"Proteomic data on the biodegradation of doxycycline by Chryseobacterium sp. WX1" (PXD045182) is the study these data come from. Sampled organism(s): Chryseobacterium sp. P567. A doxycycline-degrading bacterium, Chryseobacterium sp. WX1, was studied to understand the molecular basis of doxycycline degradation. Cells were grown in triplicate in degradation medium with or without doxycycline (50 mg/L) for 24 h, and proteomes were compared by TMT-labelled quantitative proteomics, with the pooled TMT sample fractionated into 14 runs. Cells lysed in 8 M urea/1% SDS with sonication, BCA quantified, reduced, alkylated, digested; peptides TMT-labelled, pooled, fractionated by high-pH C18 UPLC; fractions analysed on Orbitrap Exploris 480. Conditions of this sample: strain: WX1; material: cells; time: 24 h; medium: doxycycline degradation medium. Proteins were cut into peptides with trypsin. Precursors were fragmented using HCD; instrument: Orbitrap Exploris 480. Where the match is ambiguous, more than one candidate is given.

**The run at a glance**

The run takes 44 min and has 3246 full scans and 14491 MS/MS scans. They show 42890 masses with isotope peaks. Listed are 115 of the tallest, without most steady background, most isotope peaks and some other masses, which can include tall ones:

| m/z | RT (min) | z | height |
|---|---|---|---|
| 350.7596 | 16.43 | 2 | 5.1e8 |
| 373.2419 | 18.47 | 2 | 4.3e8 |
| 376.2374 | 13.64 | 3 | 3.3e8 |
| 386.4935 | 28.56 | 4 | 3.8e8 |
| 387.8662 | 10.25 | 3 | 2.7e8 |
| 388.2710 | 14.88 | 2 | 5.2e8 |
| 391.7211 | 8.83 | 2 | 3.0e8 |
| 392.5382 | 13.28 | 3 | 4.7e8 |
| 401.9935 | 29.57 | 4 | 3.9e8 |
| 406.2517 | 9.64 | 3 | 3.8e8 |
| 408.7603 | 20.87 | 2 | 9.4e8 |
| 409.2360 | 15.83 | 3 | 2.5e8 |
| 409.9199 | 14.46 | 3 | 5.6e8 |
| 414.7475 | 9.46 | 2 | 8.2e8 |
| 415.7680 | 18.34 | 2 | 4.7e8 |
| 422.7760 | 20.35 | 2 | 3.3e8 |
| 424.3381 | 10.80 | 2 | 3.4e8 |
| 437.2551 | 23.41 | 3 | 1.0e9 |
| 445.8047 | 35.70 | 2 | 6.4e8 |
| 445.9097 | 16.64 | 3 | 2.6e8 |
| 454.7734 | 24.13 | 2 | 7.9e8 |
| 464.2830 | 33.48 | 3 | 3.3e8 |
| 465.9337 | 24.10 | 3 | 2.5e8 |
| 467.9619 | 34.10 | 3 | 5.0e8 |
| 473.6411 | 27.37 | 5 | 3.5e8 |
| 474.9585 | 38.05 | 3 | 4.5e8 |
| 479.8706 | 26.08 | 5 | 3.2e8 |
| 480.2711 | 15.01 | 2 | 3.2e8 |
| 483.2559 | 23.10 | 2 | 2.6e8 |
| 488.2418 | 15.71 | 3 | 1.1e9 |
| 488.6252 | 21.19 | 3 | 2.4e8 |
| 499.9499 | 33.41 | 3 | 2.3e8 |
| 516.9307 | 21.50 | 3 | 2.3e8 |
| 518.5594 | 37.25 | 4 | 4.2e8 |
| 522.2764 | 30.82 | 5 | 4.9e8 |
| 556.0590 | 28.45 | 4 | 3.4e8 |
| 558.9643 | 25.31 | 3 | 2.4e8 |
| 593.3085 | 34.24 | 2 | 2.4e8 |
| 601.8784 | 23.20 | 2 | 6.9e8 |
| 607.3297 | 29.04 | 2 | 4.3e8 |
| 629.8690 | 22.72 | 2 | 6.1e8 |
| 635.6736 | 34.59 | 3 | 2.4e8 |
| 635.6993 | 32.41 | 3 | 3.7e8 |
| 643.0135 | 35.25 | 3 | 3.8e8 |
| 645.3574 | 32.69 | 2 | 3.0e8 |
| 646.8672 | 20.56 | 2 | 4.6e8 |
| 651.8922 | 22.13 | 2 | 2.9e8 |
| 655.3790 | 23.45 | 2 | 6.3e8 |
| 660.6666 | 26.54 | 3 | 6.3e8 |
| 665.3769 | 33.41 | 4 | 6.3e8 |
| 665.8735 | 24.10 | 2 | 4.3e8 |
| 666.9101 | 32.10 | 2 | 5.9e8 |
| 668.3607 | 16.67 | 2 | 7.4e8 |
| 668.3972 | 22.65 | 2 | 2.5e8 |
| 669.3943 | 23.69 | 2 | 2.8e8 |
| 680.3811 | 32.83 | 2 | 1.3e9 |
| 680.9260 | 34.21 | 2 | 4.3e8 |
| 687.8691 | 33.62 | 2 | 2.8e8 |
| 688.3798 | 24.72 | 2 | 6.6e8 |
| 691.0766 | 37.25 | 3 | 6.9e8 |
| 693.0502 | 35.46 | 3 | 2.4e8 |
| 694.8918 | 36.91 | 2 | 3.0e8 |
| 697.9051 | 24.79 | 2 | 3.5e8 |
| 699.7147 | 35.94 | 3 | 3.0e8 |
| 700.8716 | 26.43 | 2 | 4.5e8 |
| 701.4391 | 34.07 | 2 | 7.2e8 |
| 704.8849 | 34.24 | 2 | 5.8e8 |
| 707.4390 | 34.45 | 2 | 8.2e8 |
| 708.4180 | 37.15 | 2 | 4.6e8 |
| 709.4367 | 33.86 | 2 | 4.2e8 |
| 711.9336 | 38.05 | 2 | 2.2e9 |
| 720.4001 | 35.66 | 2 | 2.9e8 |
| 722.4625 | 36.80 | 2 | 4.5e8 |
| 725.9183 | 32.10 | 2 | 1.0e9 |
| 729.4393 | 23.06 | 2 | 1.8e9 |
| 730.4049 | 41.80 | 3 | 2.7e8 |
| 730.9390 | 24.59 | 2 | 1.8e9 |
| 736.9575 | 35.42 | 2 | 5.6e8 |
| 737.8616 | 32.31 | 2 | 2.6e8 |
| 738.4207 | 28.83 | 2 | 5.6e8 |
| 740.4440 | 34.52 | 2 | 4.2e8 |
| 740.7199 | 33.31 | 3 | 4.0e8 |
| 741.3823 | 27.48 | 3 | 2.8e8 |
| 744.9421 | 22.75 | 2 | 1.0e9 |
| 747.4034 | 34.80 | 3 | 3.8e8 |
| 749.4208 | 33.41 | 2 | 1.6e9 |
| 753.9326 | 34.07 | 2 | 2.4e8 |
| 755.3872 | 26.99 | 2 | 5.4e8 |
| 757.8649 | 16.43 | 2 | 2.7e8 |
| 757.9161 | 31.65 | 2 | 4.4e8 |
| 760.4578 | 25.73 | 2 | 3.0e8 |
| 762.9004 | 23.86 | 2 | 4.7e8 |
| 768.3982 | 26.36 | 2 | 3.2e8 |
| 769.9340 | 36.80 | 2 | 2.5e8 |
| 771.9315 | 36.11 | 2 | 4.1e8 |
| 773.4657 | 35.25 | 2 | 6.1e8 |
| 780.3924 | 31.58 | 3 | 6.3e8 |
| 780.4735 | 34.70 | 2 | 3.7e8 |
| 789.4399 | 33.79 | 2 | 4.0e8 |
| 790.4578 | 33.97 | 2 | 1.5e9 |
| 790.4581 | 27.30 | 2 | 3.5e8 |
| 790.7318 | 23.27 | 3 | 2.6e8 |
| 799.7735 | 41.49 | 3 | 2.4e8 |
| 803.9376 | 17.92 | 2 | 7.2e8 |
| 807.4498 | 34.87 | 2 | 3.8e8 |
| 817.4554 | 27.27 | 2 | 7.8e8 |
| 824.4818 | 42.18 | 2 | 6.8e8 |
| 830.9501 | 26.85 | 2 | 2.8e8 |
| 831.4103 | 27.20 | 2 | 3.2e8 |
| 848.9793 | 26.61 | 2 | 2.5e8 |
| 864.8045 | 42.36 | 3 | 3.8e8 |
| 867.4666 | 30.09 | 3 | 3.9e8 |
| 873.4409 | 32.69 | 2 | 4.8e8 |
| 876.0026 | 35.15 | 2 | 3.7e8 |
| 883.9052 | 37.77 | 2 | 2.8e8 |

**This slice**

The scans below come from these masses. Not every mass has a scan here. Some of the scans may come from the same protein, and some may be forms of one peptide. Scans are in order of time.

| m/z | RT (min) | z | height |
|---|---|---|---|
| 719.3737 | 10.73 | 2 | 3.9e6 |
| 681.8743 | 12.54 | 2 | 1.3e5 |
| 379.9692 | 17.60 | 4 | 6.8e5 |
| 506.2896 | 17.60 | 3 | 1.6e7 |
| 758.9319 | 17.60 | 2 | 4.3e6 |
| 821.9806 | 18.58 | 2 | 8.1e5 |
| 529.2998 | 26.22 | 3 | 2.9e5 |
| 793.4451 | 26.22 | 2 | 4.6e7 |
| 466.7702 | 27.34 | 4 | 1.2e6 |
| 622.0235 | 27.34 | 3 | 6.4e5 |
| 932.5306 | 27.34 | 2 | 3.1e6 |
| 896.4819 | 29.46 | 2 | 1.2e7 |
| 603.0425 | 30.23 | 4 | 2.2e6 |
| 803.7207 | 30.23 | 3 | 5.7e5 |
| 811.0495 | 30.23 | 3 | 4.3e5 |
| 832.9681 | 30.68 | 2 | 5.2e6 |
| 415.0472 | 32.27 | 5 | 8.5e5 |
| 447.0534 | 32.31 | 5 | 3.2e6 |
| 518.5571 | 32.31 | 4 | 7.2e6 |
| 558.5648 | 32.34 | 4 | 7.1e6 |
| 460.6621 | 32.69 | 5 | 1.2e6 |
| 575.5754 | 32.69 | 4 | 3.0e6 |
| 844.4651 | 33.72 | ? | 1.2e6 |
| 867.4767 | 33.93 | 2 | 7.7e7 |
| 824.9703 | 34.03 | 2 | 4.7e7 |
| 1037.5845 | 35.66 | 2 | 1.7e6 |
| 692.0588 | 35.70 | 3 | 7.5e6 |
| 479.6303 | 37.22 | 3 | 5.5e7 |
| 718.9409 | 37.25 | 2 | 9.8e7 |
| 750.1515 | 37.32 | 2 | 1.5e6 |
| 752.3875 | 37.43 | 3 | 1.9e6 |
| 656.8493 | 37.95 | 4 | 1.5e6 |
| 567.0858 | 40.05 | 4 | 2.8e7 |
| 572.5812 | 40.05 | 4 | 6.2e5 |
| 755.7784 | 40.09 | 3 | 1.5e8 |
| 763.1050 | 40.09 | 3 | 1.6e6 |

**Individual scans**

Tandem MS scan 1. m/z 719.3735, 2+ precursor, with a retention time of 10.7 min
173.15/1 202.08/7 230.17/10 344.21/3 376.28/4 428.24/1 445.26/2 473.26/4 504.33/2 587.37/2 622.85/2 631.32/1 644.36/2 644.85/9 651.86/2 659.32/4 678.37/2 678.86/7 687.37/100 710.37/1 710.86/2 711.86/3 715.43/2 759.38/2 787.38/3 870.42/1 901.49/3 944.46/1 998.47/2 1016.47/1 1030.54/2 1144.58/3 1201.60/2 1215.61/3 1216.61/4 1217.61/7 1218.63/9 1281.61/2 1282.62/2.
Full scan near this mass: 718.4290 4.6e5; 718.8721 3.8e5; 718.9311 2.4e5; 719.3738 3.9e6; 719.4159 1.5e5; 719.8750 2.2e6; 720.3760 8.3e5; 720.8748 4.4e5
Interpretation: (tmt)-NEGEQM(ox)QK(tmt) (fairly confident, 90%)
Peak assignments: 230.17 = intact tag, 344.21 = b1, 376.28 = y1, 445.26 = a2, 473.26 = b2, 504.33 = y2, 587.37 = y3-CH4SO, 631.32 = a4, 659.32 = b4, 687.37 = prec-CH4SO 2+, 710.37 = prec-H2O 2+, 710.86 = prec-NH3 2+, 715.43 = y4-CH4SO, 759.38 = a5, 787.38 = b5, 870.42 = b6-CH4SO, 901.49 = y6-CH4SO, 998.47 = b7-CH4SO, 1030.54 = y7-CH4SO

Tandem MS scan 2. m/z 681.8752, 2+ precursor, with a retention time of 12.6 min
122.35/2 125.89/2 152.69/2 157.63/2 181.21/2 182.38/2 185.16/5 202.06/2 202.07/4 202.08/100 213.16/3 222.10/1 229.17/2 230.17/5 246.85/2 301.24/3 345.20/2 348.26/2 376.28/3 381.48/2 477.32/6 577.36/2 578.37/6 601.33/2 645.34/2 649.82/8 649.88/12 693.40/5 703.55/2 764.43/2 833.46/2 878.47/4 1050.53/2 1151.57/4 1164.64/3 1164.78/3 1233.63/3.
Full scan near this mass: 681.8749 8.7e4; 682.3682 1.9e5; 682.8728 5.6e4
Interpretation: no confident match

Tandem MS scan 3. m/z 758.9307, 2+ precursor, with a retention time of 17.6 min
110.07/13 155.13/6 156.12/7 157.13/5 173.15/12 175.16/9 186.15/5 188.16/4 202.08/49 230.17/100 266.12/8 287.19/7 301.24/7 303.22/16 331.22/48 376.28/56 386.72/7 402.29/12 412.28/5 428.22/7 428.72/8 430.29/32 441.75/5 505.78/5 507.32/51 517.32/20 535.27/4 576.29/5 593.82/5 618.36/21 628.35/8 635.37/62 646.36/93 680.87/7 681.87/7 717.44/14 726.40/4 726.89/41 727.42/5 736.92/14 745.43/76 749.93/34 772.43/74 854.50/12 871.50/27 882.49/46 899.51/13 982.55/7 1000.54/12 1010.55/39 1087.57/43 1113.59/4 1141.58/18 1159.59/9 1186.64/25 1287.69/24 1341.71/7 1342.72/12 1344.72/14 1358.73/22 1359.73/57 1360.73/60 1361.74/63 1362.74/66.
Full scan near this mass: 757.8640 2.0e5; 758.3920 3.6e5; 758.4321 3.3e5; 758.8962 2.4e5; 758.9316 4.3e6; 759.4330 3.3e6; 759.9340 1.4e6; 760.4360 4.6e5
Interpretation: (tmt)-TVSEVHQMK(tmt) (confident, 99%)
Peak assignments: 110.07 = imm(H), 230.17 = intact tag, 266.12 = internal HQ, 303.22 = a1, 331.22 = b1, 376.28 = y1, 386.72 = y4 2+, 402.29 = a2, 412.28 = b2-H2O, 430.29 = b2, 441.75 = b6 2+, 505.78 = b7 2+, 507.32 = y2, 517.32 = b3, 593.82 = y8 2+, 618.36 = a4, 628.35 = b4-H2O, 635.37 = y3, 646.36 = b4, 717.44 = a5, 727.42 = b5-H2O, 745.43 = b5, 749.93 = prec-H2O 2+, 772.43 = y4, 871.50 = y5, 882.49 = b6, 982.55 = a7, 1000.54 = y6, 1010.55 = b7, 1087.57 = y7, 1113.59 = a8, 1141.58 = b8, 1186.64 = y8

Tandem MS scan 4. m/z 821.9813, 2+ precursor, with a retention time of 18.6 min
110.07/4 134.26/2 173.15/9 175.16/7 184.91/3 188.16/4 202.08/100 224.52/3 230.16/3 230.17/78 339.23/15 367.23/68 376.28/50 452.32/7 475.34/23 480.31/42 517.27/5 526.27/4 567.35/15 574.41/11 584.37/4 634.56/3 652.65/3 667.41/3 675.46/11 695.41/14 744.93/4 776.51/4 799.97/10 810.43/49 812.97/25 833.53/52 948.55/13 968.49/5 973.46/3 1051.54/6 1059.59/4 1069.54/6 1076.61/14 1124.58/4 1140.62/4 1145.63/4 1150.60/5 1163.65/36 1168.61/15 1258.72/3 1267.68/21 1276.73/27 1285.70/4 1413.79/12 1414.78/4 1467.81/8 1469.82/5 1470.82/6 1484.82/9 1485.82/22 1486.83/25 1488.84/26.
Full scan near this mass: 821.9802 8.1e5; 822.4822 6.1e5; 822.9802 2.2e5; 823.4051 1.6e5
Interpretation: (tmt)-HLSQN(deam)GTTVVK(tmt) (confident, 99%)
Peak assignments: 110.07 = imm(H), 230.17 = intact tag, 339.23 = a1, 367.23 = b1, 376.28 = y1, 452.32 = a2, 475.34 = y2, 480.31 = b2, 526.27 = b8-H2O 2+, 567.35 = b3, 574.41 = y3, 667.41 = a4, 675.46 = y4, 695.41 = b4, 776.51 = y5, 810.43 = b5, 812.97 = prec-H2O 2+, 833.53 = y6, 948.55 = y7, 1051.54 = b8-H2O, 1059.59 = y8-NH3, 1069.54 = b8, 1076.61 = y8, 1140.62 = a9, 1145.63 = y9-H2O, 1150.60 = b9-H2O, 1163.65 = y9, 1168.61 = b9, 1258.72 = y10-H2O, 1267.68 = b10, 1276.73 = y10

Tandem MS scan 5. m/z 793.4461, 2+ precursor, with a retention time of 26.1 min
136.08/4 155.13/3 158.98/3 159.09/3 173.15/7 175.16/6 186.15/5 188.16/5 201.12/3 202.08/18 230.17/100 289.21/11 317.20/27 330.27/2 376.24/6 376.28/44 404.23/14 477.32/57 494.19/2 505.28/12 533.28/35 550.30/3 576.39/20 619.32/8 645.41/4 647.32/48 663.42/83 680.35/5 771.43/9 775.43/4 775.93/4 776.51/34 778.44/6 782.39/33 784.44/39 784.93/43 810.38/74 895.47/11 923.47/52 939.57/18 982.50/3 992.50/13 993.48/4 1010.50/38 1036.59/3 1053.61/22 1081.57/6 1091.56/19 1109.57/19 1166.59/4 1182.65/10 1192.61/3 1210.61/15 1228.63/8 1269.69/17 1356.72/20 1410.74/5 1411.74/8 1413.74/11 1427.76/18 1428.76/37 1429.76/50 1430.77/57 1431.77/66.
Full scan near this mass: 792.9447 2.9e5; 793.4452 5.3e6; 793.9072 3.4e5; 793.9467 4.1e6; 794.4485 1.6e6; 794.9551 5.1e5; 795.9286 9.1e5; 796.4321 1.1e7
Interpretation: (tmt)-SSENYISVTK(tmt) (fairly confident, 85%); else (tmt)-SSENYLSVTK(tmt) (doubtful, 15%)
Peak assignments under the best match: 136.08 = imm(Y), 201.12 = internal IS, 230.17 = intact tag, 289.21 = a1, 317.20 = b1, 376.24 = a2, 376.28 = y1, 404.23 = b2, 477.32 = y2, 494.19 = internal SENY, 505.28 = a3, 533.28 = b3, 576.39 = y3, 619.32 = a4, 645.41 = y4-H2O, 647.32 = b4, 663.42 = y4, 776.51 = y5, 782.39 = a5, 784.44 = prec-H2O 2+, 784.93 = prec-NH3 2+, 810.38 = b5, 895.47 = a6, 923.47 = b6, 939.57 = y6, 982.50 = a7, 992.50 = b7-H2O, 1010.50 = b7, 1036.59 = y7-NH3, 1053.61 = y7, 1081.57 = a8, 1091.56 = b8-H2O, 1109.57 = b8, 1182.65 = y8, 1192.61 = b9-H2O, 1210.61 = b9, 1269.69 = y9

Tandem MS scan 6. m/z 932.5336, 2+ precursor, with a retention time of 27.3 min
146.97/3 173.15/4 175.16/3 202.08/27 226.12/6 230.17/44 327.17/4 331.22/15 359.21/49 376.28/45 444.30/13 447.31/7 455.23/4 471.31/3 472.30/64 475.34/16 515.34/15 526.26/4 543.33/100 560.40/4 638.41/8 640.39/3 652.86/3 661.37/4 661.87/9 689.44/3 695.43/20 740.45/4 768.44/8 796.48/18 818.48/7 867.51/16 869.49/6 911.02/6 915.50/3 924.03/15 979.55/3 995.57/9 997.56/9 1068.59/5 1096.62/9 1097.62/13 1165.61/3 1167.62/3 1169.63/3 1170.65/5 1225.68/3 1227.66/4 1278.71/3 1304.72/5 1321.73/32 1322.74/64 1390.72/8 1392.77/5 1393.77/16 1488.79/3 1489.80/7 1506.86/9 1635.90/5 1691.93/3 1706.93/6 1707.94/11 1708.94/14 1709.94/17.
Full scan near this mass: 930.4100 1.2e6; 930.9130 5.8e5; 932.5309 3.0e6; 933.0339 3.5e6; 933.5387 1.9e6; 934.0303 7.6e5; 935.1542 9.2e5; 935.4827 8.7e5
Interpretation: (tmt)-ELAPQTQATGYVK(tmt) (confident, 99%)
Peak assignments: 226.12 = internal PQ, 230.17 = intact tag, 327.17 = internal PQT, 331.22 = a1, 359.21 = b1, 376.28 = y1, 444.30 = a2, 455.23 = internal PQTQ, 472.30 = b2, 475.34 = y2, 515.34 = a3, 526.26 = internal PQTQA, 543.33 = b3, 638.41 = y3, 640.39 = b4, 661.37 = y10 2+, 695.43 = y4, 740.45 = a5, 768.44 = b5, 796.48 = y5, 867.51 = y6, 869.49 = b6, 924.03 = prec-NH3 2+, 979.55 = b7-H2O, 995.57 = y7, 997.56 = b7, 1068.59 = b8, 1096.62 = y8, 1169.63 = b9, 1321.73 = y10, 1392.77 = y11, 1488.79 = b12

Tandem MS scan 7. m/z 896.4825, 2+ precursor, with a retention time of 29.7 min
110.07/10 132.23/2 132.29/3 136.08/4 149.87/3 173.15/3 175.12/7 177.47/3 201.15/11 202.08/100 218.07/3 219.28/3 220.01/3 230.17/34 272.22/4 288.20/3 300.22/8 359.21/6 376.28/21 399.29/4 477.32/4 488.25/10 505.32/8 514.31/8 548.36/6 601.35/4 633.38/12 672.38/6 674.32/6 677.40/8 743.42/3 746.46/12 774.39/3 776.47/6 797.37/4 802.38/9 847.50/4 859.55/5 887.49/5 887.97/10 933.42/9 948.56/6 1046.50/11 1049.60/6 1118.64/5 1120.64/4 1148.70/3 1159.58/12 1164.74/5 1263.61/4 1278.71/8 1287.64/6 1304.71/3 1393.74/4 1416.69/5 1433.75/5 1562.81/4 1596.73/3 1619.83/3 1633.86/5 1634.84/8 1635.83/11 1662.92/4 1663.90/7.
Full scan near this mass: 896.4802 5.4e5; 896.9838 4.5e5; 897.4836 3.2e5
Interpretation: (tmt)-EEGEQMLIQEK(tmt) (confident, 99%)
Peak assignments: 230.17 = intact tag, 359.21 = b1, 376.28 = y1, 488.25 = b2, 505.32 = y2, 633.38 = y3, 674.32 = b4, 746.46 = y4, 802.38 = b5, 859.55 = y5, 887.49 = prec-H2O 2+, 887.97 = prec-NH3 2+, 933.42 = b6, 1046.50 = b7, 1118.64 = y7, 1159.58 = b8, 1287.64 = b9, 1304.71 = y9, 1416.69 = b10, 1433.75 = y10

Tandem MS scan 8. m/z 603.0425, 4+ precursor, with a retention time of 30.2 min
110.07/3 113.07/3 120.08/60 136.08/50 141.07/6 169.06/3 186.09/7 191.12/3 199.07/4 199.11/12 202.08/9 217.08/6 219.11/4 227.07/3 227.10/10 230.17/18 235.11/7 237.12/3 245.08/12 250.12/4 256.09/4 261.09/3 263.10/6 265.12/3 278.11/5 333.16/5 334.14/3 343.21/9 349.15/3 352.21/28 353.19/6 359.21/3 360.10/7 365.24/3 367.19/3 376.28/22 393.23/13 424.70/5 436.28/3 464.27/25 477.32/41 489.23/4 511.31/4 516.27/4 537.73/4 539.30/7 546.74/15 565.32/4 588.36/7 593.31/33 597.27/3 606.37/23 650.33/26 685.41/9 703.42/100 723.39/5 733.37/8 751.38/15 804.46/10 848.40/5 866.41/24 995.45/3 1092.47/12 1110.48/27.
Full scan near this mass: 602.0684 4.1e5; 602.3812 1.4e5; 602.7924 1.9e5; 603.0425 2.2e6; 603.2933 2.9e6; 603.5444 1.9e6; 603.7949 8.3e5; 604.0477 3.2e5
Interpretation: (tmt)-YAEGTDEDFANYTPETK(tmt) (confident, 99%)
Peak assignments: 120.08 = imm(F), 136.08 = imm(Y), 186.09 = internal AN, 191.12 = internal FA-CO, 199.07 = internal TD-H2O, 199.11 = internal TP, 217.08 = internal TD, 219.11 = internal FA, 227.07 = internal DE-H2O, 227.10 = internal PE, 230.17 = intact tag, 235.11 = internal DF-CO, 237.12 = internal YT-CO, 245.08 = internal DE, 250.12 = internal NY-CO, 263.10 = internal DF, 265.12 = internal YT, 278.11 = internal NY, 333.16 = internal FAN, 334.14 = internal DFA, 343.21 = y4-H2O 2+, 349.15 = internal ANY, 352.21 = y4 2+, 360.10 = internal DED, 365.24 = a1, 376.28 = y1, 393.23 = b1, 436.28 = a2, 464.27 = b2, 477.32 = y2, 565.32 = a3, 588.36 = y3-H2O, 593.31 = b3, 606.37 = y3, 650.33 = b4, 685.41 = y4-H2O, 703.42 = y4, 723.39 = a5, 733.37 = b5-H2O, 751.38 = b5, 804.46 = y5, 848.40 = b6-H2O, 866.41 = b6, 995.45 = b7, 1092.47 = b8-H2O, 1110.48 = b8

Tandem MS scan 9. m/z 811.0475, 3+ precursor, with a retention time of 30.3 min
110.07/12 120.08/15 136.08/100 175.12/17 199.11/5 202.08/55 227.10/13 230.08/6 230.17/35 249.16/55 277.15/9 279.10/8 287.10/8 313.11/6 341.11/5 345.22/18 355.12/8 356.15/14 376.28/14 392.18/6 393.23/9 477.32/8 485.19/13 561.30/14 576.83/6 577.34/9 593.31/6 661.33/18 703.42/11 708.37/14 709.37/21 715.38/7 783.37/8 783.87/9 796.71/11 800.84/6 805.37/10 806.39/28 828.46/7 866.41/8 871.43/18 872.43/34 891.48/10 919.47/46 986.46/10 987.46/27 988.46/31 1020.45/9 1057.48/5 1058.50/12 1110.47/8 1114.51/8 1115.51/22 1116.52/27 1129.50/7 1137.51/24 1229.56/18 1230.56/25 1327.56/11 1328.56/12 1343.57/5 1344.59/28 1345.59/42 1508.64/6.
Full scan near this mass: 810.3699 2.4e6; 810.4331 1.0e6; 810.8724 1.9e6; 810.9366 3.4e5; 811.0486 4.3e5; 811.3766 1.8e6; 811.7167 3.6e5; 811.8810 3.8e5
Interpretation: unidentified

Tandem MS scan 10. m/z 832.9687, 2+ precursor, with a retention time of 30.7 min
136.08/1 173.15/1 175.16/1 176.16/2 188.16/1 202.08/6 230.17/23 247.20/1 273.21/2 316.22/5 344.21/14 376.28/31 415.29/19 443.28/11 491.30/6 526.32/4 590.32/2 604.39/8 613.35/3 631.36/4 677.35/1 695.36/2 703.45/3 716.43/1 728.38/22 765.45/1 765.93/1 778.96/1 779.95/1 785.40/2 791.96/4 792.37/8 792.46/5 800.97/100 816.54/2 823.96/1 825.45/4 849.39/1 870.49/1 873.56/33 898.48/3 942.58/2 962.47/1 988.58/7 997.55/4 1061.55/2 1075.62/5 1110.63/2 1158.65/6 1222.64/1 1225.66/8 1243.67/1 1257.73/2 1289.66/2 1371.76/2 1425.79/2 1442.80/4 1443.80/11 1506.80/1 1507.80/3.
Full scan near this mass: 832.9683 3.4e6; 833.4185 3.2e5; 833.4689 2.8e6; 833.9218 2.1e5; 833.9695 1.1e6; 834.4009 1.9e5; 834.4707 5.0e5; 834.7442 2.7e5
Interpretation: (tmt)-NVM(ox)SN(deam)GLVLDK(tmt) (confident, 99%)
Peak assignments: 230.17 = intact tag, 316.22 = a1, 344.21 = b1, 376.28 = y1, 415.29 = a2, 443.28 = b2, 491.30 = y2, 526.32 = b3-CH4SO, 590.32 = b3, 604.39 = y3, 613.35 = b4-CH4SO, 677.35 = b4, 703.45 = y4, 728.38 = b5-CH4SO, 785.40 = b6-CH4SO, 792.37 = b5, 800.97 = prec-CH4SO 2+, 816.54 = y5, 823.96 = prec-H2O 2+, 849.39 = b6, 873.56 = y6, 898.48 = b7-CH4SO, 962.47 = b7, 988.58 = y7, 997.55 = b8-CH4SO, 1061.55 = b8, 1075.62 = y8, 1110.63 = b9-CH4SO, 1158.65 = y9-CH4SO, 1222.64 = y9, 1225.66 = b10-CH4SO, 1257.73 = y10-CH4SO, 1289.66 = b10

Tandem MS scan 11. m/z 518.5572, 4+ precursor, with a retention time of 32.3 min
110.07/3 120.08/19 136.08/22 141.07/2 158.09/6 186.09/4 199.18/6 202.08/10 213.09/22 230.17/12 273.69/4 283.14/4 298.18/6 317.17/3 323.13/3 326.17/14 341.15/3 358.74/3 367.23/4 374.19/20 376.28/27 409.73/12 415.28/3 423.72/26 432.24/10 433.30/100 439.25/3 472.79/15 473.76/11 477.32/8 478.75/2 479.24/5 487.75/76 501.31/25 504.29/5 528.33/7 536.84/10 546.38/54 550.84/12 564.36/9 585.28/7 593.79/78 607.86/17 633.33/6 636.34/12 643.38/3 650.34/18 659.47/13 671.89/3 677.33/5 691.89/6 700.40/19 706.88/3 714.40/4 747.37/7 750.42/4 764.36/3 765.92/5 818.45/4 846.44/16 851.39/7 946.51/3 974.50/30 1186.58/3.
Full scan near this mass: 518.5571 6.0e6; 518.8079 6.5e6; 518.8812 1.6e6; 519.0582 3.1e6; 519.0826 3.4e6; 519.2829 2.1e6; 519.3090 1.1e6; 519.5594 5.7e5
Interpretation: (tmt)-HHENVQPDILILGK(tmt) (confident, 99%)
Peak assignments: 110.07 = imm(H), 213.09 = internal PD, 230.17 = intact tag, 273.69 = y3 2+, 317.17 = b3 2+, 326.17 = internal PDI, 341.15 = internal QPD, 367.23 = b1, 374.19 = b4 2+, 376.28 = y1, 423.72 = b5 2+, 433.30 = y2, 439.25 = internal PDIL, 478.75 = b6-H2O 2+, 479.24 = b6-NH3 2+, 487.75 = b6 2+, 504.29 = b2, 546.38 = y3, 585.28 = b8-NH3 2+, 593.79 = b8 2+, 633.33 = b3, 650.34 = b9 2+, 659.47 = y4, 706.88 = b10 2+, 747.37 = b4, 818.45 = a5, 846.44 = b5, 946.51 = a6, 974.50 = b6, 1186.58 = b8

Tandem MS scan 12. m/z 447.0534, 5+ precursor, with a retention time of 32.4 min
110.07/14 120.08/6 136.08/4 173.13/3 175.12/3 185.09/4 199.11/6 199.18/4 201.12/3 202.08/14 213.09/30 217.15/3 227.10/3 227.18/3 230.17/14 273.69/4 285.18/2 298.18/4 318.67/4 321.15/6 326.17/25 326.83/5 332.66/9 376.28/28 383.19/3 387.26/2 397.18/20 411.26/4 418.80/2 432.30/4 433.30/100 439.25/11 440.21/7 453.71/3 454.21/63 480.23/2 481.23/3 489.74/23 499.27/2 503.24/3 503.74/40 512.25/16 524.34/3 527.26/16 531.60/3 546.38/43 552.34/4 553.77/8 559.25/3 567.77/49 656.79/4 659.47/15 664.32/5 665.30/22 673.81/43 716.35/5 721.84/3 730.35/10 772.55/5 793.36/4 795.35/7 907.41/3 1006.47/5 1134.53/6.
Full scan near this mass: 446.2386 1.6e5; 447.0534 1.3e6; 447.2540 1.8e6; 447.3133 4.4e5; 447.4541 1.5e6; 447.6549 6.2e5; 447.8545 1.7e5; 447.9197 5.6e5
Compared with scan 11, the neutral mass is about 160.03 Da heavier. The two peak together, so the shorter may have broken off the longer in the ion source. Recurring here: scan 11's y1, y2, y3, y3 2+ and y4. Shifted by that mass, divided by the ion's charge: scan 11's b1 to 527.26 (b2 here), b2 to 664.32 (b3 here), b3 to 793.36 (b4 here), b3 2+ to 397.18 (b4 2+ here), b4 to 907.41 (b5 here).
Interpretation: (tmt)-C(cam)HHENVQPDILILGK(tmt) (confident, 99%)
Peak assignments: 110.07 = imm(H), 185.09 = internal PD-CO, 199.18 = internal IL-CO, 213.09 = internal PD, 217.15 = y2 2+, 227.18 = internal IL, 230.17 = intact tag, 273.69 = y3 2+, 326.17 = internal PDI, 332.66 = b3 2+, 376.28 = y1, 397.18 = b4 2+, 433.30 = y2, 439.25 = internal PDIL, 454.21 = b5 2+, 499.27 = a2, 503.74 = b6 2+, 527.26 = b2, 546.38 = y3, 552.34 = internal PDILI, 559.25 = b7-NH3 2+, 567.77 = b7 2+, 659.47 = y4, 664.32 = b3, 665.30 = b9-NH3 2+, 673.81 = b9 2+, 721.84 = b10-NH3 2+, 730.35 = b10 2+, 772.55 = y5, 793.36 = b4, 907.41 = b5, 1006.47 = b6, 1134.53 = b7

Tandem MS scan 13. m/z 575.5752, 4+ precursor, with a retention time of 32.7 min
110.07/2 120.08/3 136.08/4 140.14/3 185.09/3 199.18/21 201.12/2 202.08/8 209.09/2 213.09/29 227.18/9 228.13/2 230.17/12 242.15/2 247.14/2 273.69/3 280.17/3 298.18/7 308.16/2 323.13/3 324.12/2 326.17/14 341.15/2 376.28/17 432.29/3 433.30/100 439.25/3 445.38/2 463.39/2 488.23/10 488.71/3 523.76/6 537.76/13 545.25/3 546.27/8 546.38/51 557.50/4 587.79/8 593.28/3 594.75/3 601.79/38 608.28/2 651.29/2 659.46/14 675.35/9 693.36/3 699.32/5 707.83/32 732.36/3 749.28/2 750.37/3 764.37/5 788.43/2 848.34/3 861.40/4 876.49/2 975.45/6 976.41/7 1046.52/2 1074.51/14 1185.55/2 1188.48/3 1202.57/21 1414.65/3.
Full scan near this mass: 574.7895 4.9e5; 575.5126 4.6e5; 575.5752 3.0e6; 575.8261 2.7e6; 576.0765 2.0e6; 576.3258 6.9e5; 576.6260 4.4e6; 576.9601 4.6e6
Relative to scan 12, this peptide measures about 68.04 Da heavier. Recurring here: scan 12's y1, y2, y3, y3 2+ and y4. Shifted by that mass, divided by the ion's charge: scan 12's b3 to 732.36 (b6 here), b4 to 861.40 (b7 here), b5 to 975.45 (b8 here), b5 2+ to 488.23 (b8 2+ here), b6 to 1074.51 (b9 here).
Interpretation: LIAC(cam)HHENVQPDILILGK(tmt) (confident, 99%)
Peak assignments: 110.07 = imm(H), 185.09 = internal PD-CO, 199.18 = a2, 213.09 = internal PD, 227.18 = b2, 228.13 = internal VQ, 230.17 = intact tag, 273.69 = y3 2+, 326.17 = internal PDI, 341.15 = internal QPD, 376.28 = y1, 433.30 = y2, 439.25 = internal PDIL, 488.23 = b8 2+, 537.76 = b9 2+, 546.38 = y3, 593.28 = b10-NH3 2+, 601.79 = b10 2+, 659.46 = y4, 699.32 = b12-NH3 2+, 707.83 = b12 2+, 732.36 = b6, 764.37 = b13 2+, 861.40 = b7, 975.45 = b8, 1046.52 = a9, 1074.51 = b9, 1185.55 = b10-NH3, 1202.57 = b10, 1414.65 = b12

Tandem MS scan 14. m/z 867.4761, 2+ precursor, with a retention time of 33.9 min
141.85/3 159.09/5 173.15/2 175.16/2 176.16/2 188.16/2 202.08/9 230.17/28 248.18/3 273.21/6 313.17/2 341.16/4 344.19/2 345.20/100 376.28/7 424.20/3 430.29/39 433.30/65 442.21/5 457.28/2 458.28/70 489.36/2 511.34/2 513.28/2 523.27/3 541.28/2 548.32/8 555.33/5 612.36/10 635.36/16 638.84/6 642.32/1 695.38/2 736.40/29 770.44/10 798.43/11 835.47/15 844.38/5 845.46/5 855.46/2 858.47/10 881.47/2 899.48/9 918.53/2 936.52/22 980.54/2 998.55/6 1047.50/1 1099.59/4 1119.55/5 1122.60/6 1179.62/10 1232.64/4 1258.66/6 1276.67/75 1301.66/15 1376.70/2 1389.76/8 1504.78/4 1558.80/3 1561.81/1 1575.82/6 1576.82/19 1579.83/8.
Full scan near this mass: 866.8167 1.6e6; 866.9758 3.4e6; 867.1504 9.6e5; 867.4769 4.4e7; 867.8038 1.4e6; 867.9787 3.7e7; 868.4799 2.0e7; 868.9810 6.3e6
Interpretation: (tmt)-DIPGWTVTSDGK(tmt) (confident, 99%)
Peak assignments: 159.09 = imm(W), 230.17 = intact tag, 341.16 = internal PGW, 345.20 = b1, 376.28 = y1, 430.29 = a2, 433.30 = y2, 442.21 = internal PGWT, 458.28 = b2, 541.28 = internal PGWTV, 548.32 = y3, 555.33 = b3, 612.36 = b4, 635.36 = y4, 638.84 = y10 2+, 642.32 = internal PGWTVT, 695.38 = y11 2+, 736.40 = y5, 770.44 = a5, 798.43 = b5, 835.47 = y6, 858.47 = prec-H2O 2+, 881.47 = b6-H2O, 899.48 = b6, 936.52 = y7, 980.54 = b7-H2O, 998.55 = b7, 1099.59 = b8, 1122.60 = y8, 1179.62 = y9, 1258.66 = y10-H2O, 1276.67 = y10, 1301.66 = b10, 1389.76 = y11

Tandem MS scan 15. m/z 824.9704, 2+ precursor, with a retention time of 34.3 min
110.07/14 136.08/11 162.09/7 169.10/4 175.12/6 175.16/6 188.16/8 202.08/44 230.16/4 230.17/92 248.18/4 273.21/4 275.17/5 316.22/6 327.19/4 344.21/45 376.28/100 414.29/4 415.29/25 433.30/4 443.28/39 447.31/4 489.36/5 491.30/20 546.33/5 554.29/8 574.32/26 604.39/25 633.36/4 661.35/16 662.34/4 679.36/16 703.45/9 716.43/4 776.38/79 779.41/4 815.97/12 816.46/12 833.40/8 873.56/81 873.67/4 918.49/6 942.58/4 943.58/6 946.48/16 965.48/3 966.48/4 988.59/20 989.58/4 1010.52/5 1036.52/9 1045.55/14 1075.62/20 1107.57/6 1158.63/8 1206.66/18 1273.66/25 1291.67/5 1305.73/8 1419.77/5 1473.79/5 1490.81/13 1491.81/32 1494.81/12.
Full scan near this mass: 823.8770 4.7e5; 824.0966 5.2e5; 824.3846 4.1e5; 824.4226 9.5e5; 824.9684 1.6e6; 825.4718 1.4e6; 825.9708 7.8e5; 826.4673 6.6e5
Relative to scan 10, the neutral mass is about 16.00 Da lighter. The peaks in common include that scan's b2, y1, y2, y3, y4, y6, y7 and y8. Moved by the same mass: scan 10's b3 to 574.32, b4 to 661.35, b5 to 776.38, b6 to 833.40, b7 to 946.48.
Interpretation: (tmt)-NVMSN(deam)GLVLDK(tmt) (confident, 99%)
Peak assignments: 230.17 = intact tag, 316.22 = a1, 344.21 = b1, 376.28 = y1, 415.29 = a2, 443.28 = b2, 491.30 = y2, 546.33 = a3, 574.32 = b3, 604.39 = y3, 633.36 = a4, 661.35 = b4, 703.45 = y4, 776.38 = b5, 815.97 = prec-H2O 2+, 816.46 = prec-NH3 2+, 833.40 = b6, 873.56 = y6, 918.49 = a7, 946.48 = b7, 988.59 = y7, 1045.55 = b8, 1075.62 = y8, 1158.63 = b9, 1206.66 = y9, 1273.66 = b10, 1305.73 = y10

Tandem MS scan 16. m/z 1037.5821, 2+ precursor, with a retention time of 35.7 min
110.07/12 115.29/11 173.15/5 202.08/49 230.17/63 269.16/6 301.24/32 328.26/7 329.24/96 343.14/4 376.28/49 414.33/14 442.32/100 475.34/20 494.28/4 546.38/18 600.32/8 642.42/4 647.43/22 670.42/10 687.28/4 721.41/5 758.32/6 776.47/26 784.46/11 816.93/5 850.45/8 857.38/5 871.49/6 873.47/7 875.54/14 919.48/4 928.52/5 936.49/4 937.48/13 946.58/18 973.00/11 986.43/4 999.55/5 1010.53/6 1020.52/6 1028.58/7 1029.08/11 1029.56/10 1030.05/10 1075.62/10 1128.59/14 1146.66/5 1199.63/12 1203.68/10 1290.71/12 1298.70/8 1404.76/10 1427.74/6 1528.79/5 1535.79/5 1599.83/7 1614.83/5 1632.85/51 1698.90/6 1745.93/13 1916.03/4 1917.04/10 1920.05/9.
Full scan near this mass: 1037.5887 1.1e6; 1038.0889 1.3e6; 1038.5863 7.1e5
Interpretation: (tmt)-VLPMNSGAEAVETAVK(tmt) (confident, 99%)
Peak assignments: 230.17 = intact tag, 301.24 = a1, 329.24 = b1, 343.14 = internal PMN, 376.28 = y1, 414.33 = a2, 442.32 = b2, 475.34 = y2, 546.38 = y3, 642.42 = a4, 647.43 = y4, 670.42 = b4, 776.47 = y5, 784.46 = b5, 816.93 = y14 2+, 871.49 = b6, 873.47 = y15 2+, 875.54 = y6, 928.52 = b7, 946.58 = y7, 999.55 = b8, 1028.58 = prec-H2O 2+, 1029.08 = prec-NH3 2+, 1075.62 = y8, 1128.59 = b9, 1146.66 = y9, 1199.63 = b10, 1203.68 = y10, 1290.71 = y11, 1298.70 = b11, 1404.76 = y12, 1427.74 = b12, 1528.79 = b13, 1535.79 = y13, 1599.83 = b14, 1614.83 = y14-H2O, 1632.85 = y14, 1698.90 = b15, 1745.93 = y15

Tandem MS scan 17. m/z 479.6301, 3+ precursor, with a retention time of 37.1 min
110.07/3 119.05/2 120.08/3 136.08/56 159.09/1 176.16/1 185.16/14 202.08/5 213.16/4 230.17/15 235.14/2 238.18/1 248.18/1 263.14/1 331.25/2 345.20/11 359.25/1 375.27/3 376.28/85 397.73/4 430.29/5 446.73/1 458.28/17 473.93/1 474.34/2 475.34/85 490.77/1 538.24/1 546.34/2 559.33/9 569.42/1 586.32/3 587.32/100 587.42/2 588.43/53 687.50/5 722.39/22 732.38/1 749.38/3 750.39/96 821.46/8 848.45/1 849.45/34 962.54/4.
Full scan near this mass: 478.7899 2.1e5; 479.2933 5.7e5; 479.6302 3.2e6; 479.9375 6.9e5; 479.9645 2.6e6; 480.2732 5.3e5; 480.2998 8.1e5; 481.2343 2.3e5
Interpretation: (tmt)-DIEYVLVK(tmt) (confident, 99%)
Peak assignments: 136.08 = imm(Y), 185.16 = internal VL-CO, 213.16 = internal VL, 230.17 = intact tag, 235.14 = internal YV-CO, 238.18 = y2 2+, 263.14 = internal YV, 345.20 = b1, 359.25 = y1-NH3, 376.28 = y1, 430.29 = a2, 458.28 = b2, 475.34 = y2, 559.33 = a3, 587.32 = b3, 588.43 = y3, 687.50 = y4, 722.39 = a4, 732.38 = b4-H2O, 750.39 = b4, 821.46 = a5, 849.45 = b5, 962.54 = b6

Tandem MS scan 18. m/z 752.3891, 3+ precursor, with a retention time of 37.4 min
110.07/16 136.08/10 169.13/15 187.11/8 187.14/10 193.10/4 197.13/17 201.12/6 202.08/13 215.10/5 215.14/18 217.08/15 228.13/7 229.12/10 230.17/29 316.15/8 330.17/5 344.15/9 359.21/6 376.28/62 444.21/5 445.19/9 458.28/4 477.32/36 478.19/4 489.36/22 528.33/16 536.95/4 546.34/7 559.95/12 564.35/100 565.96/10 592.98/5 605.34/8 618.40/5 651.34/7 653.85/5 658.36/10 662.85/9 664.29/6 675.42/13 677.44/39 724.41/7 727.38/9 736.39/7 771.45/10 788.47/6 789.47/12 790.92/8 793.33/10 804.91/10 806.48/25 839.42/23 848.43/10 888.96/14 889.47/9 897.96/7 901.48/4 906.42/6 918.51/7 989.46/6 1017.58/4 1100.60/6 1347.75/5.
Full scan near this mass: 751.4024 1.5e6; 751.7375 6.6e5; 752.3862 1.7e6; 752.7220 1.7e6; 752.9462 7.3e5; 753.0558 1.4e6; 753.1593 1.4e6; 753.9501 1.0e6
Interpretation: TDVQGYEITLDDVEISTK(tmt) (confident, 99%)
Peak assignments: 136.08 = imm(Y), 187.11 = internal DV-CO, 187.14 = internal IT-CO, 197.13 = internal IT-H2O, 201.12 = internal IS, 215.10 = internal DV, 215.14 = internal IT, 217.08 = b2, 228.13 = internal VQ, 229.12 = internal LD, 230.17 = intact tag, 316.15 = b3, 330.17 = internal TLD, 344.15 = internal LDD, 376.28 = y1, 444.21 = b4, 445.19 = internal TLDD, 477.32 = y2, 478.19 = internal QGYE, 546.34 = y3-H2O, 564.35 = y3, 664.29 = b6, 677.44 = y4, 788.47 = y5-H2O, 793.33 = b7, 806.48 = y5, 897.96 = y14-NH3 2+, 906.42 = b8, 989.46 = b9-H2O

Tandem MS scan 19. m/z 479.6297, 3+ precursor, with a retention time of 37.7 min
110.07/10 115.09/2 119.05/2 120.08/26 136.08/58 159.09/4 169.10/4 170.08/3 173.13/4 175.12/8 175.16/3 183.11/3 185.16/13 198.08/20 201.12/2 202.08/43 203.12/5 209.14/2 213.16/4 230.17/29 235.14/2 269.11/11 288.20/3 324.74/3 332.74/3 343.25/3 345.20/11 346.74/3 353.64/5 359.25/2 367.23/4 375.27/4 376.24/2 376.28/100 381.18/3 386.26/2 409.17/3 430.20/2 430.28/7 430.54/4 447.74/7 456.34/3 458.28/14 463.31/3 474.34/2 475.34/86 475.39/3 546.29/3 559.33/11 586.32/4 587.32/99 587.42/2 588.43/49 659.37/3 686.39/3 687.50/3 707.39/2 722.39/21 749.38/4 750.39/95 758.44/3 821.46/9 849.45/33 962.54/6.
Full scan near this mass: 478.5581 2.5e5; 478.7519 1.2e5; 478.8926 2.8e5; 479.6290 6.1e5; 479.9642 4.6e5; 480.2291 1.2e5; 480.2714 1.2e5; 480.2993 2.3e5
Same precursor as scan 17. The peaks in common include scan 17's b3, b4, b5, b6, y1, y2, y3 and y4.
Interpretation: (tmt)-DIEYVLVK(tmt) (confident, 99%)
Peak assignments: 136.08 = imm(Y), 185.16 = internal VL-CO, 213.16 = internal VL, 230.17 = intact tag, 345.20 = b1, 359.25 = y1-NH3, 376.28 = y1, 430.28 = a2, 458.28 = b2, 475.34 = y2, 559.33 = a3, 587.32 = b3, 588.43 = y3, 687.50 = y4, 722.39 = a4, 750.39 = b4, 821.46 = a5, 849.45 = b5, 962.54 = b6

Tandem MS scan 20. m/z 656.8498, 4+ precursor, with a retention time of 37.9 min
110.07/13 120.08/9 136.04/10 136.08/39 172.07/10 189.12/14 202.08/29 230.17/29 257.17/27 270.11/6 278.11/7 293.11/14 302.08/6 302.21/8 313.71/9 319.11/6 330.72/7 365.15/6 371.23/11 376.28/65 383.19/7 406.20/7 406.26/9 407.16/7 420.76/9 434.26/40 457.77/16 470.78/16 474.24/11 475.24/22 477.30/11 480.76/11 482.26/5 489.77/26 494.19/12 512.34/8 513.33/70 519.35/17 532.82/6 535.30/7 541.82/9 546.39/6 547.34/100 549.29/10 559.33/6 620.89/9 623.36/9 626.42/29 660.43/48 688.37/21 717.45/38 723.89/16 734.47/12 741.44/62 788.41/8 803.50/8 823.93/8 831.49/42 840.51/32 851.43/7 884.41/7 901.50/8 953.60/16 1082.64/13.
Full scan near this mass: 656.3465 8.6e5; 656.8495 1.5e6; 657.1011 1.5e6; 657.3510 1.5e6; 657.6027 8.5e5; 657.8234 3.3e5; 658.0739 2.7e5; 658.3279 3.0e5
Interpretation: (tmt)-GFIIGNM(ox)AESNYELVDLHK(tmt) (confident, 99%)
Peak assignments: 110.07 = imm(H), 120.08 = imm(F), 136.08 = imm(Y), 172.07 = internal GN, 230.17 = intact tag, 257.17 = y2 2+, 278.11 = internal NY, 293.11 = internal YE, 313.71 = y3 2+, 319.11 = internal GNM(ox), 365.15 = internal SNY, 371.23 = y4 2+, 376.28 = y1, 406.20 = internal YEL, 406.26 = a2, 407.16 = internal NYE, 420.76 = y5 2+, 434.26 = b2, 477.30 = y6 2+, 494.19 = internal ESNY, 513.33 = y2, 519.35 = a3, 532.82 = y7-H2O 2+, 541.82 = y7 2+, 547.34 = b3, 623.36 = y8 2+, 626.42 = y3, 660.43 = b4, 717.45 = b5, 723.89 = y10 2+, 741.44 = y4, 788.41 = y11 2+, 803.50 = a6, 823.93 = y12 2+, 831.49 = b6, 840.51 = y5, 953.60 = y6, 1082.64 = y7

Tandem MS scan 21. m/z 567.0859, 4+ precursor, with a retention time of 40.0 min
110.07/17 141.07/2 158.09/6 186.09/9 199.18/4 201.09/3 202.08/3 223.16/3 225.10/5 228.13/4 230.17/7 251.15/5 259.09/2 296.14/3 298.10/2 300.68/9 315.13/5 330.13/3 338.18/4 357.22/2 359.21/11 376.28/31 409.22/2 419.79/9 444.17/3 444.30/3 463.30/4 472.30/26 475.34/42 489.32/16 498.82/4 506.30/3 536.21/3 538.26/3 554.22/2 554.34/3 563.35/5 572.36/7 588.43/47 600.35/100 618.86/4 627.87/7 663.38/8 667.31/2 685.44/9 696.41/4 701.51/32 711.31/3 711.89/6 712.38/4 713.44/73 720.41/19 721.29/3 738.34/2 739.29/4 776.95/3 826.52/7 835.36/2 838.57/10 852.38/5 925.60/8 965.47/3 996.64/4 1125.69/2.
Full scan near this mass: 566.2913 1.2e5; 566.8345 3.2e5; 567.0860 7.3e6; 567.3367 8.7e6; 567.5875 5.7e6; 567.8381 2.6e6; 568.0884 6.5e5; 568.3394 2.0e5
Interpretation: (tmt)-ELQLINAEEASHLIVK(tmt) (confident, 99%)
Peak assignments: 110.07 = imm(H), 158.09 = internal NA-CO, 186.09 = internal NA, 201.09 = internal AE, 223.16 = internal HL-CO, 225.10 = internal SH, 228.13 = internal IN, 230.17 = intact tag, 251.15 = internal HL, 259.09 = internal EE, 296.14 = internal ASH, 315.13 = internal NAE, 330.13 = internal AEE, 338.18 = internal SHL, 359.21 = b1, 376.28 = y1, 409.22 = internal ASHL, 419.79 = y5 2+, 444.17 = internal NAEE, 444.30 = a2, 463.30 = y6 2+, 472.30 = b2, 475.34 = y2, 498.82 = y7 2+, 554.34 = y8-H2O 2+, 563.35 = y8 2+, 572.36 = a3, 588.43 = y3, 600.35 = b3, 618.86 = y9-H2O 2+, 627.87 = y9 2+, 663.38 = y10 2+, 685.44 = a4, 696.41 = b4-NH3, 701.51 = y4, 711.89 = y11-NH3 2+, 713.44 = b4, 720.41 = y11 2+, 776.95 = y12 2+, 826.52 = b5, 838.57 = y5, 925.60 = y6, 996.64 = y7, 1125.69 = y8

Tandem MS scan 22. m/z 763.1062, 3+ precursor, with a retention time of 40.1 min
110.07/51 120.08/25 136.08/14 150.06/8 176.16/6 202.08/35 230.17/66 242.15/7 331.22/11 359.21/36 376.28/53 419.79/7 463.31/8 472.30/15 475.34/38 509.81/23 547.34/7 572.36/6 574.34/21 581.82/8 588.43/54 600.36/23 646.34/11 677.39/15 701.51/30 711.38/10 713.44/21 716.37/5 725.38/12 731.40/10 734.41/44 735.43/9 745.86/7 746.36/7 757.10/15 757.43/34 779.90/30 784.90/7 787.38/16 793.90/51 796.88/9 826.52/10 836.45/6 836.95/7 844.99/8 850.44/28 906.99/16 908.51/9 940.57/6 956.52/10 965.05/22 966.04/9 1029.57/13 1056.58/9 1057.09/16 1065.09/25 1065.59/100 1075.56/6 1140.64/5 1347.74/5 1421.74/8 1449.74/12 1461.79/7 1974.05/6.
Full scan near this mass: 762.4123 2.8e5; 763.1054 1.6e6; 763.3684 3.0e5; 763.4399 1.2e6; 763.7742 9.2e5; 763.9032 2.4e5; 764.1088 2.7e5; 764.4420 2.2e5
Compared with scan 21, the neutral mass is about 21.98 Da heavier. Shared peaks include that scan's b4, b5, y1, y2, y3, y4, y5 2+ and y6 2+. Shifted by that mass, divided by the ion's charge: scan 21's y8 2+ to 574.34, y11 2+ to 731.40.
Interpretation: (tmt)-ELQLINAEEASHLIVK(tmt) and a sodium ion in place of a proton (+21.982 Da), position not fixed by the fragments (fairly confident, 90%)
Peak assignments: 110.07 = imm(H), 230.17 = intact tag, 242.15 = internal LQ, 331.22 = a1, 359.21 = b1, 376.28 = y1, 419.79 = y5 2+, 463.31 = y6 2+, 472.30 = b2, 475.34 = y2, 572.36 = a3, 574.34 = y8 2+, 588.43 = y3, 600.36 = b3, 701.51 = y4, 713.44 = b4, 731.40 = y11 2+, 757.10 = prec-H2O 3+, 757.43 = prec-NH3 3+, 784.90 = b12-H2O 2+, 793.90 = b12 2+, 826.52 = b5, 850.44 = b13 2+, 906.99 = b14 2+, 908.51 = y14 2+, 940.57 = b6, 956.52 = b15 2+, 965.05 = y15 2+, 1140.64 = b8, 1347.74 = y10, 1421.74 = a11, 1449.74 = b11, 1461.79 = y11

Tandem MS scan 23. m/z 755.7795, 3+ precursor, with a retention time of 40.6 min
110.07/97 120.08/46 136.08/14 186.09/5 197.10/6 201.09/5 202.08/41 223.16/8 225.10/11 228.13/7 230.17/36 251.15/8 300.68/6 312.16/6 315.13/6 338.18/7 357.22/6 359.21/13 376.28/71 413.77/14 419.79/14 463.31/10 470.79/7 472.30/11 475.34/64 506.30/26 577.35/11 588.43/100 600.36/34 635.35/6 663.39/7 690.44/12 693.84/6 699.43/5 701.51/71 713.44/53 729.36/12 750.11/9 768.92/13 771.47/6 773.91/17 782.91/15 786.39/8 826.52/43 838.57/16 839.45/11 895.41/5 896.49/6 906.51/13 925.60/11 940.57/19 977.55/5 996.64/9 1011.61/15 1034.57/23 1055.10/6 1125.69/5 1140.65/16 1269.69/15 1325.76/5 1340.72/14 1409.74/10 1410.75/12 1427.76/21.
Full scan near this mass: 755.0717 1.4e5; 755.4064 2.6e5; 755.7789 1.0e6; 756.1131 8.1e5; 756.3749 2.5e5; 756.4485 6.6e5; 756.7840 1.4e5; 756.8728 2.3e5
Same neutral mass as scan 21, at another charge. The peaks in common include scan 21's y4, y5, y5 2+, y6, y6 2+, y7, y8 and y10 2+.
Interpretation: (tmt)-ELQLINAEEASHLIVK(tmt) (confident, 99%)
Peak assignments: 110.07 = imm(H), 186.09 = internal NA, 197.10 = internal SH-CO, 201.09 = internal AE, 223.16 = internal HL-CO, 225.10 = internal SH, 228.13 = internal IN, 230.17 = intact tag, 251.15 = internal HL, 315.13 = internal NAE, 338.18 = internal SHL, 359.21 = b1, 376.28 = y1, 419.79 = y5 2+, 463.31 = y6 2+, 472.30 = b2, 475.34 = y2, 588.43 = y3, 600.36 = b3, 663.39 = y10 2+, 701.51 = y4, 713.44 = b4, 750.11 = prec-NH3 3+, 773.91 = b12-H2O 2+, 782.91 = b12 2+, 826.52 = b5, 838.57 = y5, 839.45 = b13 2+, 925.60 = y6, 940.57 = b6, 996.64 = y7, 1011.61 = b7, 1125.69 = y8, 1140.65 = b8, 1269.69 = b9, 1325.76 = y10, 1340.72 = b10, 1409.74 = b11-H2O, 1410.75 = b11-H2O 13C, 1427.76 = b11

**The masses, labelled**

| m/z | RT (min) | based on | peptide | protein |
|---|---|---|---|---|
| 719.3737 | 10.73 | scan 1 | (tmt)-NEGEQM(ox)QK(tmt) | Alpha-2-macroglobulin domain-containing protein (A0A411DIF3) |
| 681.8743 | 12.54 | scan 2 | unlabelled | - |
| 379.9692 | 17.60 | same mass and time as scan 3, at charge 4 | (tmt)-TVSEVHQMK(tmt) | Alpha-2-macroglobulin domain-containing protein (A0A411DIF3) |
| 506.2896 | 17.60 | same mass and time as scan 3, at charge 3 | (tmt)-TVSEVHQMK(tmt) | Alpha-2-macroglobulin domain-containing protein (A0A411DIF3) |
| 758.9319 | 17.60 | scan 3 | (tmt)-TVSEVHQMK(tmt) | Alpha-2-macroglobulin domain-containing protein (A0A411DIF3) |
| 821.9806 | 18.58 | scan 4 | (tmt)-HLSQN(deam)GTTVVK(tmt) | Polyphosphate kinase 2 family protein (A0A411DJS9) |
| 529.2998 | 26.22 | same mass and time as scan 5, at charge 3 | (tmt)-SSENYISVTK(tmt) | Alpha-2-macroglobulin domain-containing protein (A0A411DIF3) |
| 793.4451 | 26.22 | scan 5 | (tmt)-SSENYISVTK(tmt) | Alpha-2-macroglobulin domain-containing protein (A0A411DIF3) |
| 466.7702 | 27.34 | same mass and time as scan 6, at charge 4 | (tmt)-ELAPQTQATGYVK(tmt) | Alpha-2-macroglobulin domain-containing protein (A0A411DIF3) |
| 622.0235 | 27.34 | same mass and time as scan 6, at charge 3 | (tmt)-ELAPQTQATGYVK(tmt) | Alpha-2-macroglobulin domain-containing protein (A0A411DIF3) |
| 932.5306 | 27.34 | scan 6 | (tmt)-ELAPQTQATGYVK(tmt) | Alpha-2-macroglobulin domain-containing protein (A0A411DIF3) |
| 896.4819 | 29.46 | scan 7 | (tmt)-EEGEQMLIQEK(tmt) | Polyphosphate kinase 2 family protein (A0A411DJS9) |
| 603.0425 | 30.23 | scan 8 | (tmt)-YAEGTDEDFANYTPETK(tmt) | ileS |
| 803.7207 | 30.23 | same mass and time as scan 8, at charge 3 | (tmt)-YAEGTDEDFANYTPETK(tmt) | ileS |
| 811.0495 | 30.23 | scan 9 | unlabelled | - |
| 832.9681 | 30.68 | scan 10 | (tmt)-NVM(ox)SN(deam)GLVLDK(tmt) | ileS |
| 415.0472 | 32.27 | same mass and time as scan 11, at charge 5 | (tmt)-HHENVQPDILILGK(tmt) | rocD |
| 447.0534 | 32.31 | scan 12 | (tmt)-C(cam)HHENVQPDILILGK(tmt) | rocD |
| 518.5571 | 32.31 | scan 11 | (tmt)-HHENVQPDILILGK(tmt) | rocD |
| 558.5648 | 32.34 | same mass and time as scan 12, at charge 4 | (tmt)-C(cam)HHENVQPDILILGK(tmt) | rocD |
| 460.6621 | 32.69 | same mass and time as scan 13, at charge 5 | LIAC(cam)HHENVQPDILILGK(tmt) | rocD |
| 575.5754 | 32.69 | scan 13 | LIAC(cam)HHENVQPDILILGK(tmt) | rocD |
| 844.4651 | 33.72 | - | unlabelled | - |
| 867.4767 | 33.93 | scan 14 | (tmt)-DIPGWTVTSDGK(tmt) | ileS |
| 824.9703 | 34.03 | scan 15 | (tmt)-NVMSN(deam)GLVLDK(tmt) | ileS |
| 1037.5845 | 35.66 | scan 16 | (tmt)-VLPMNSGAEAVETAVK(tmt) | rocD |
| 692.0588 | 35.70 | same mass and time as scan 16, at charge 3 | (tmt)-VLPMNSGAEAVETAVK(tmt) | rocD |
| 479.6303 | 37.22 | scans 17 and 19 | (tmt)-DIEYVLVK(tmt) | ileS |
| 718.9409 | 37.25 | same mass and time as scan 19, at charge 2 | (tmt)-DIEYVLVK(tmt) | ileS |
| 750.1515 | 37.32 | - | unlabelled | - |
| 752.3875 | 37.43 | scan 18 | TDVQGYEITLDDVEISTK(tmt) | ileS |
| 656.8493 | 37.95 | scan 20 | (tmt)-GFIIGNM(ox)AESNYELVDLHK(tmt) | ileS |
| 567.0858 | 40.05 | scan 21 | (tmt)-ELQLINAEEASHLIVK(tmt) | ileS |
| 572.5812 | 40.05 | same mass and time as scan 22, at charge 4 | (tmt)-ELQLINAEEASHLIVK(tmt), carrying a sodium ion in place of a proton (+21.982 Da) at an undetermined site | ileS |
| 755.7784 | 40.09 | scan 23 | (tmt)-ELQLINAEEASHLIVK(tmt) | ileS |
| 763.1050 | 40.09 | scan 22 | (tmt)-ELQLINAEEASHLIVK(tmt), carrying a sodium ion in place of a proton (+21.982 Da) at an undetermined site | ileS |

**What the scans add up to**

- Scans 1, 3, 5 and 6: 4 peptides of Alpha-2-macroglobulin domain-containing protein (EU348_02905, A0A411DIF3, Chryseobacterium indologenes). These scans cover residues 966-974, 1504-1511, 1780-1792 and 1834-1843 of its 1977 residues.
- Scans 4 and 7: 2 peptides of Polyphosphate kinase 2 family protein (EU348_05230, A0A411DJS9, Chryseobacterium indologenes). These scans cover residues 31-41 and 169-179 of its 289 residues.
- Scans 8, 10, 14, 15, 17, 18, 19, 20, 21, 22 and 23: 7 peptides of Isoleucine--tRNA ligase (ileS, A0A411DNW4, Chryseobacterium indologenes). These scans cover residues 253-260, 287-303, 564-582, 669-679, 949-964 and 1005-1034 of its 1131 residues.
- Scans 11, 12, 13 and 16: 4 peptides of ornithine aminotransferase (rocD, A0AAD0YWK2, Chryseobacterium indologenes). These scans cover residues 106-121 and 247-264 of its 416 residues.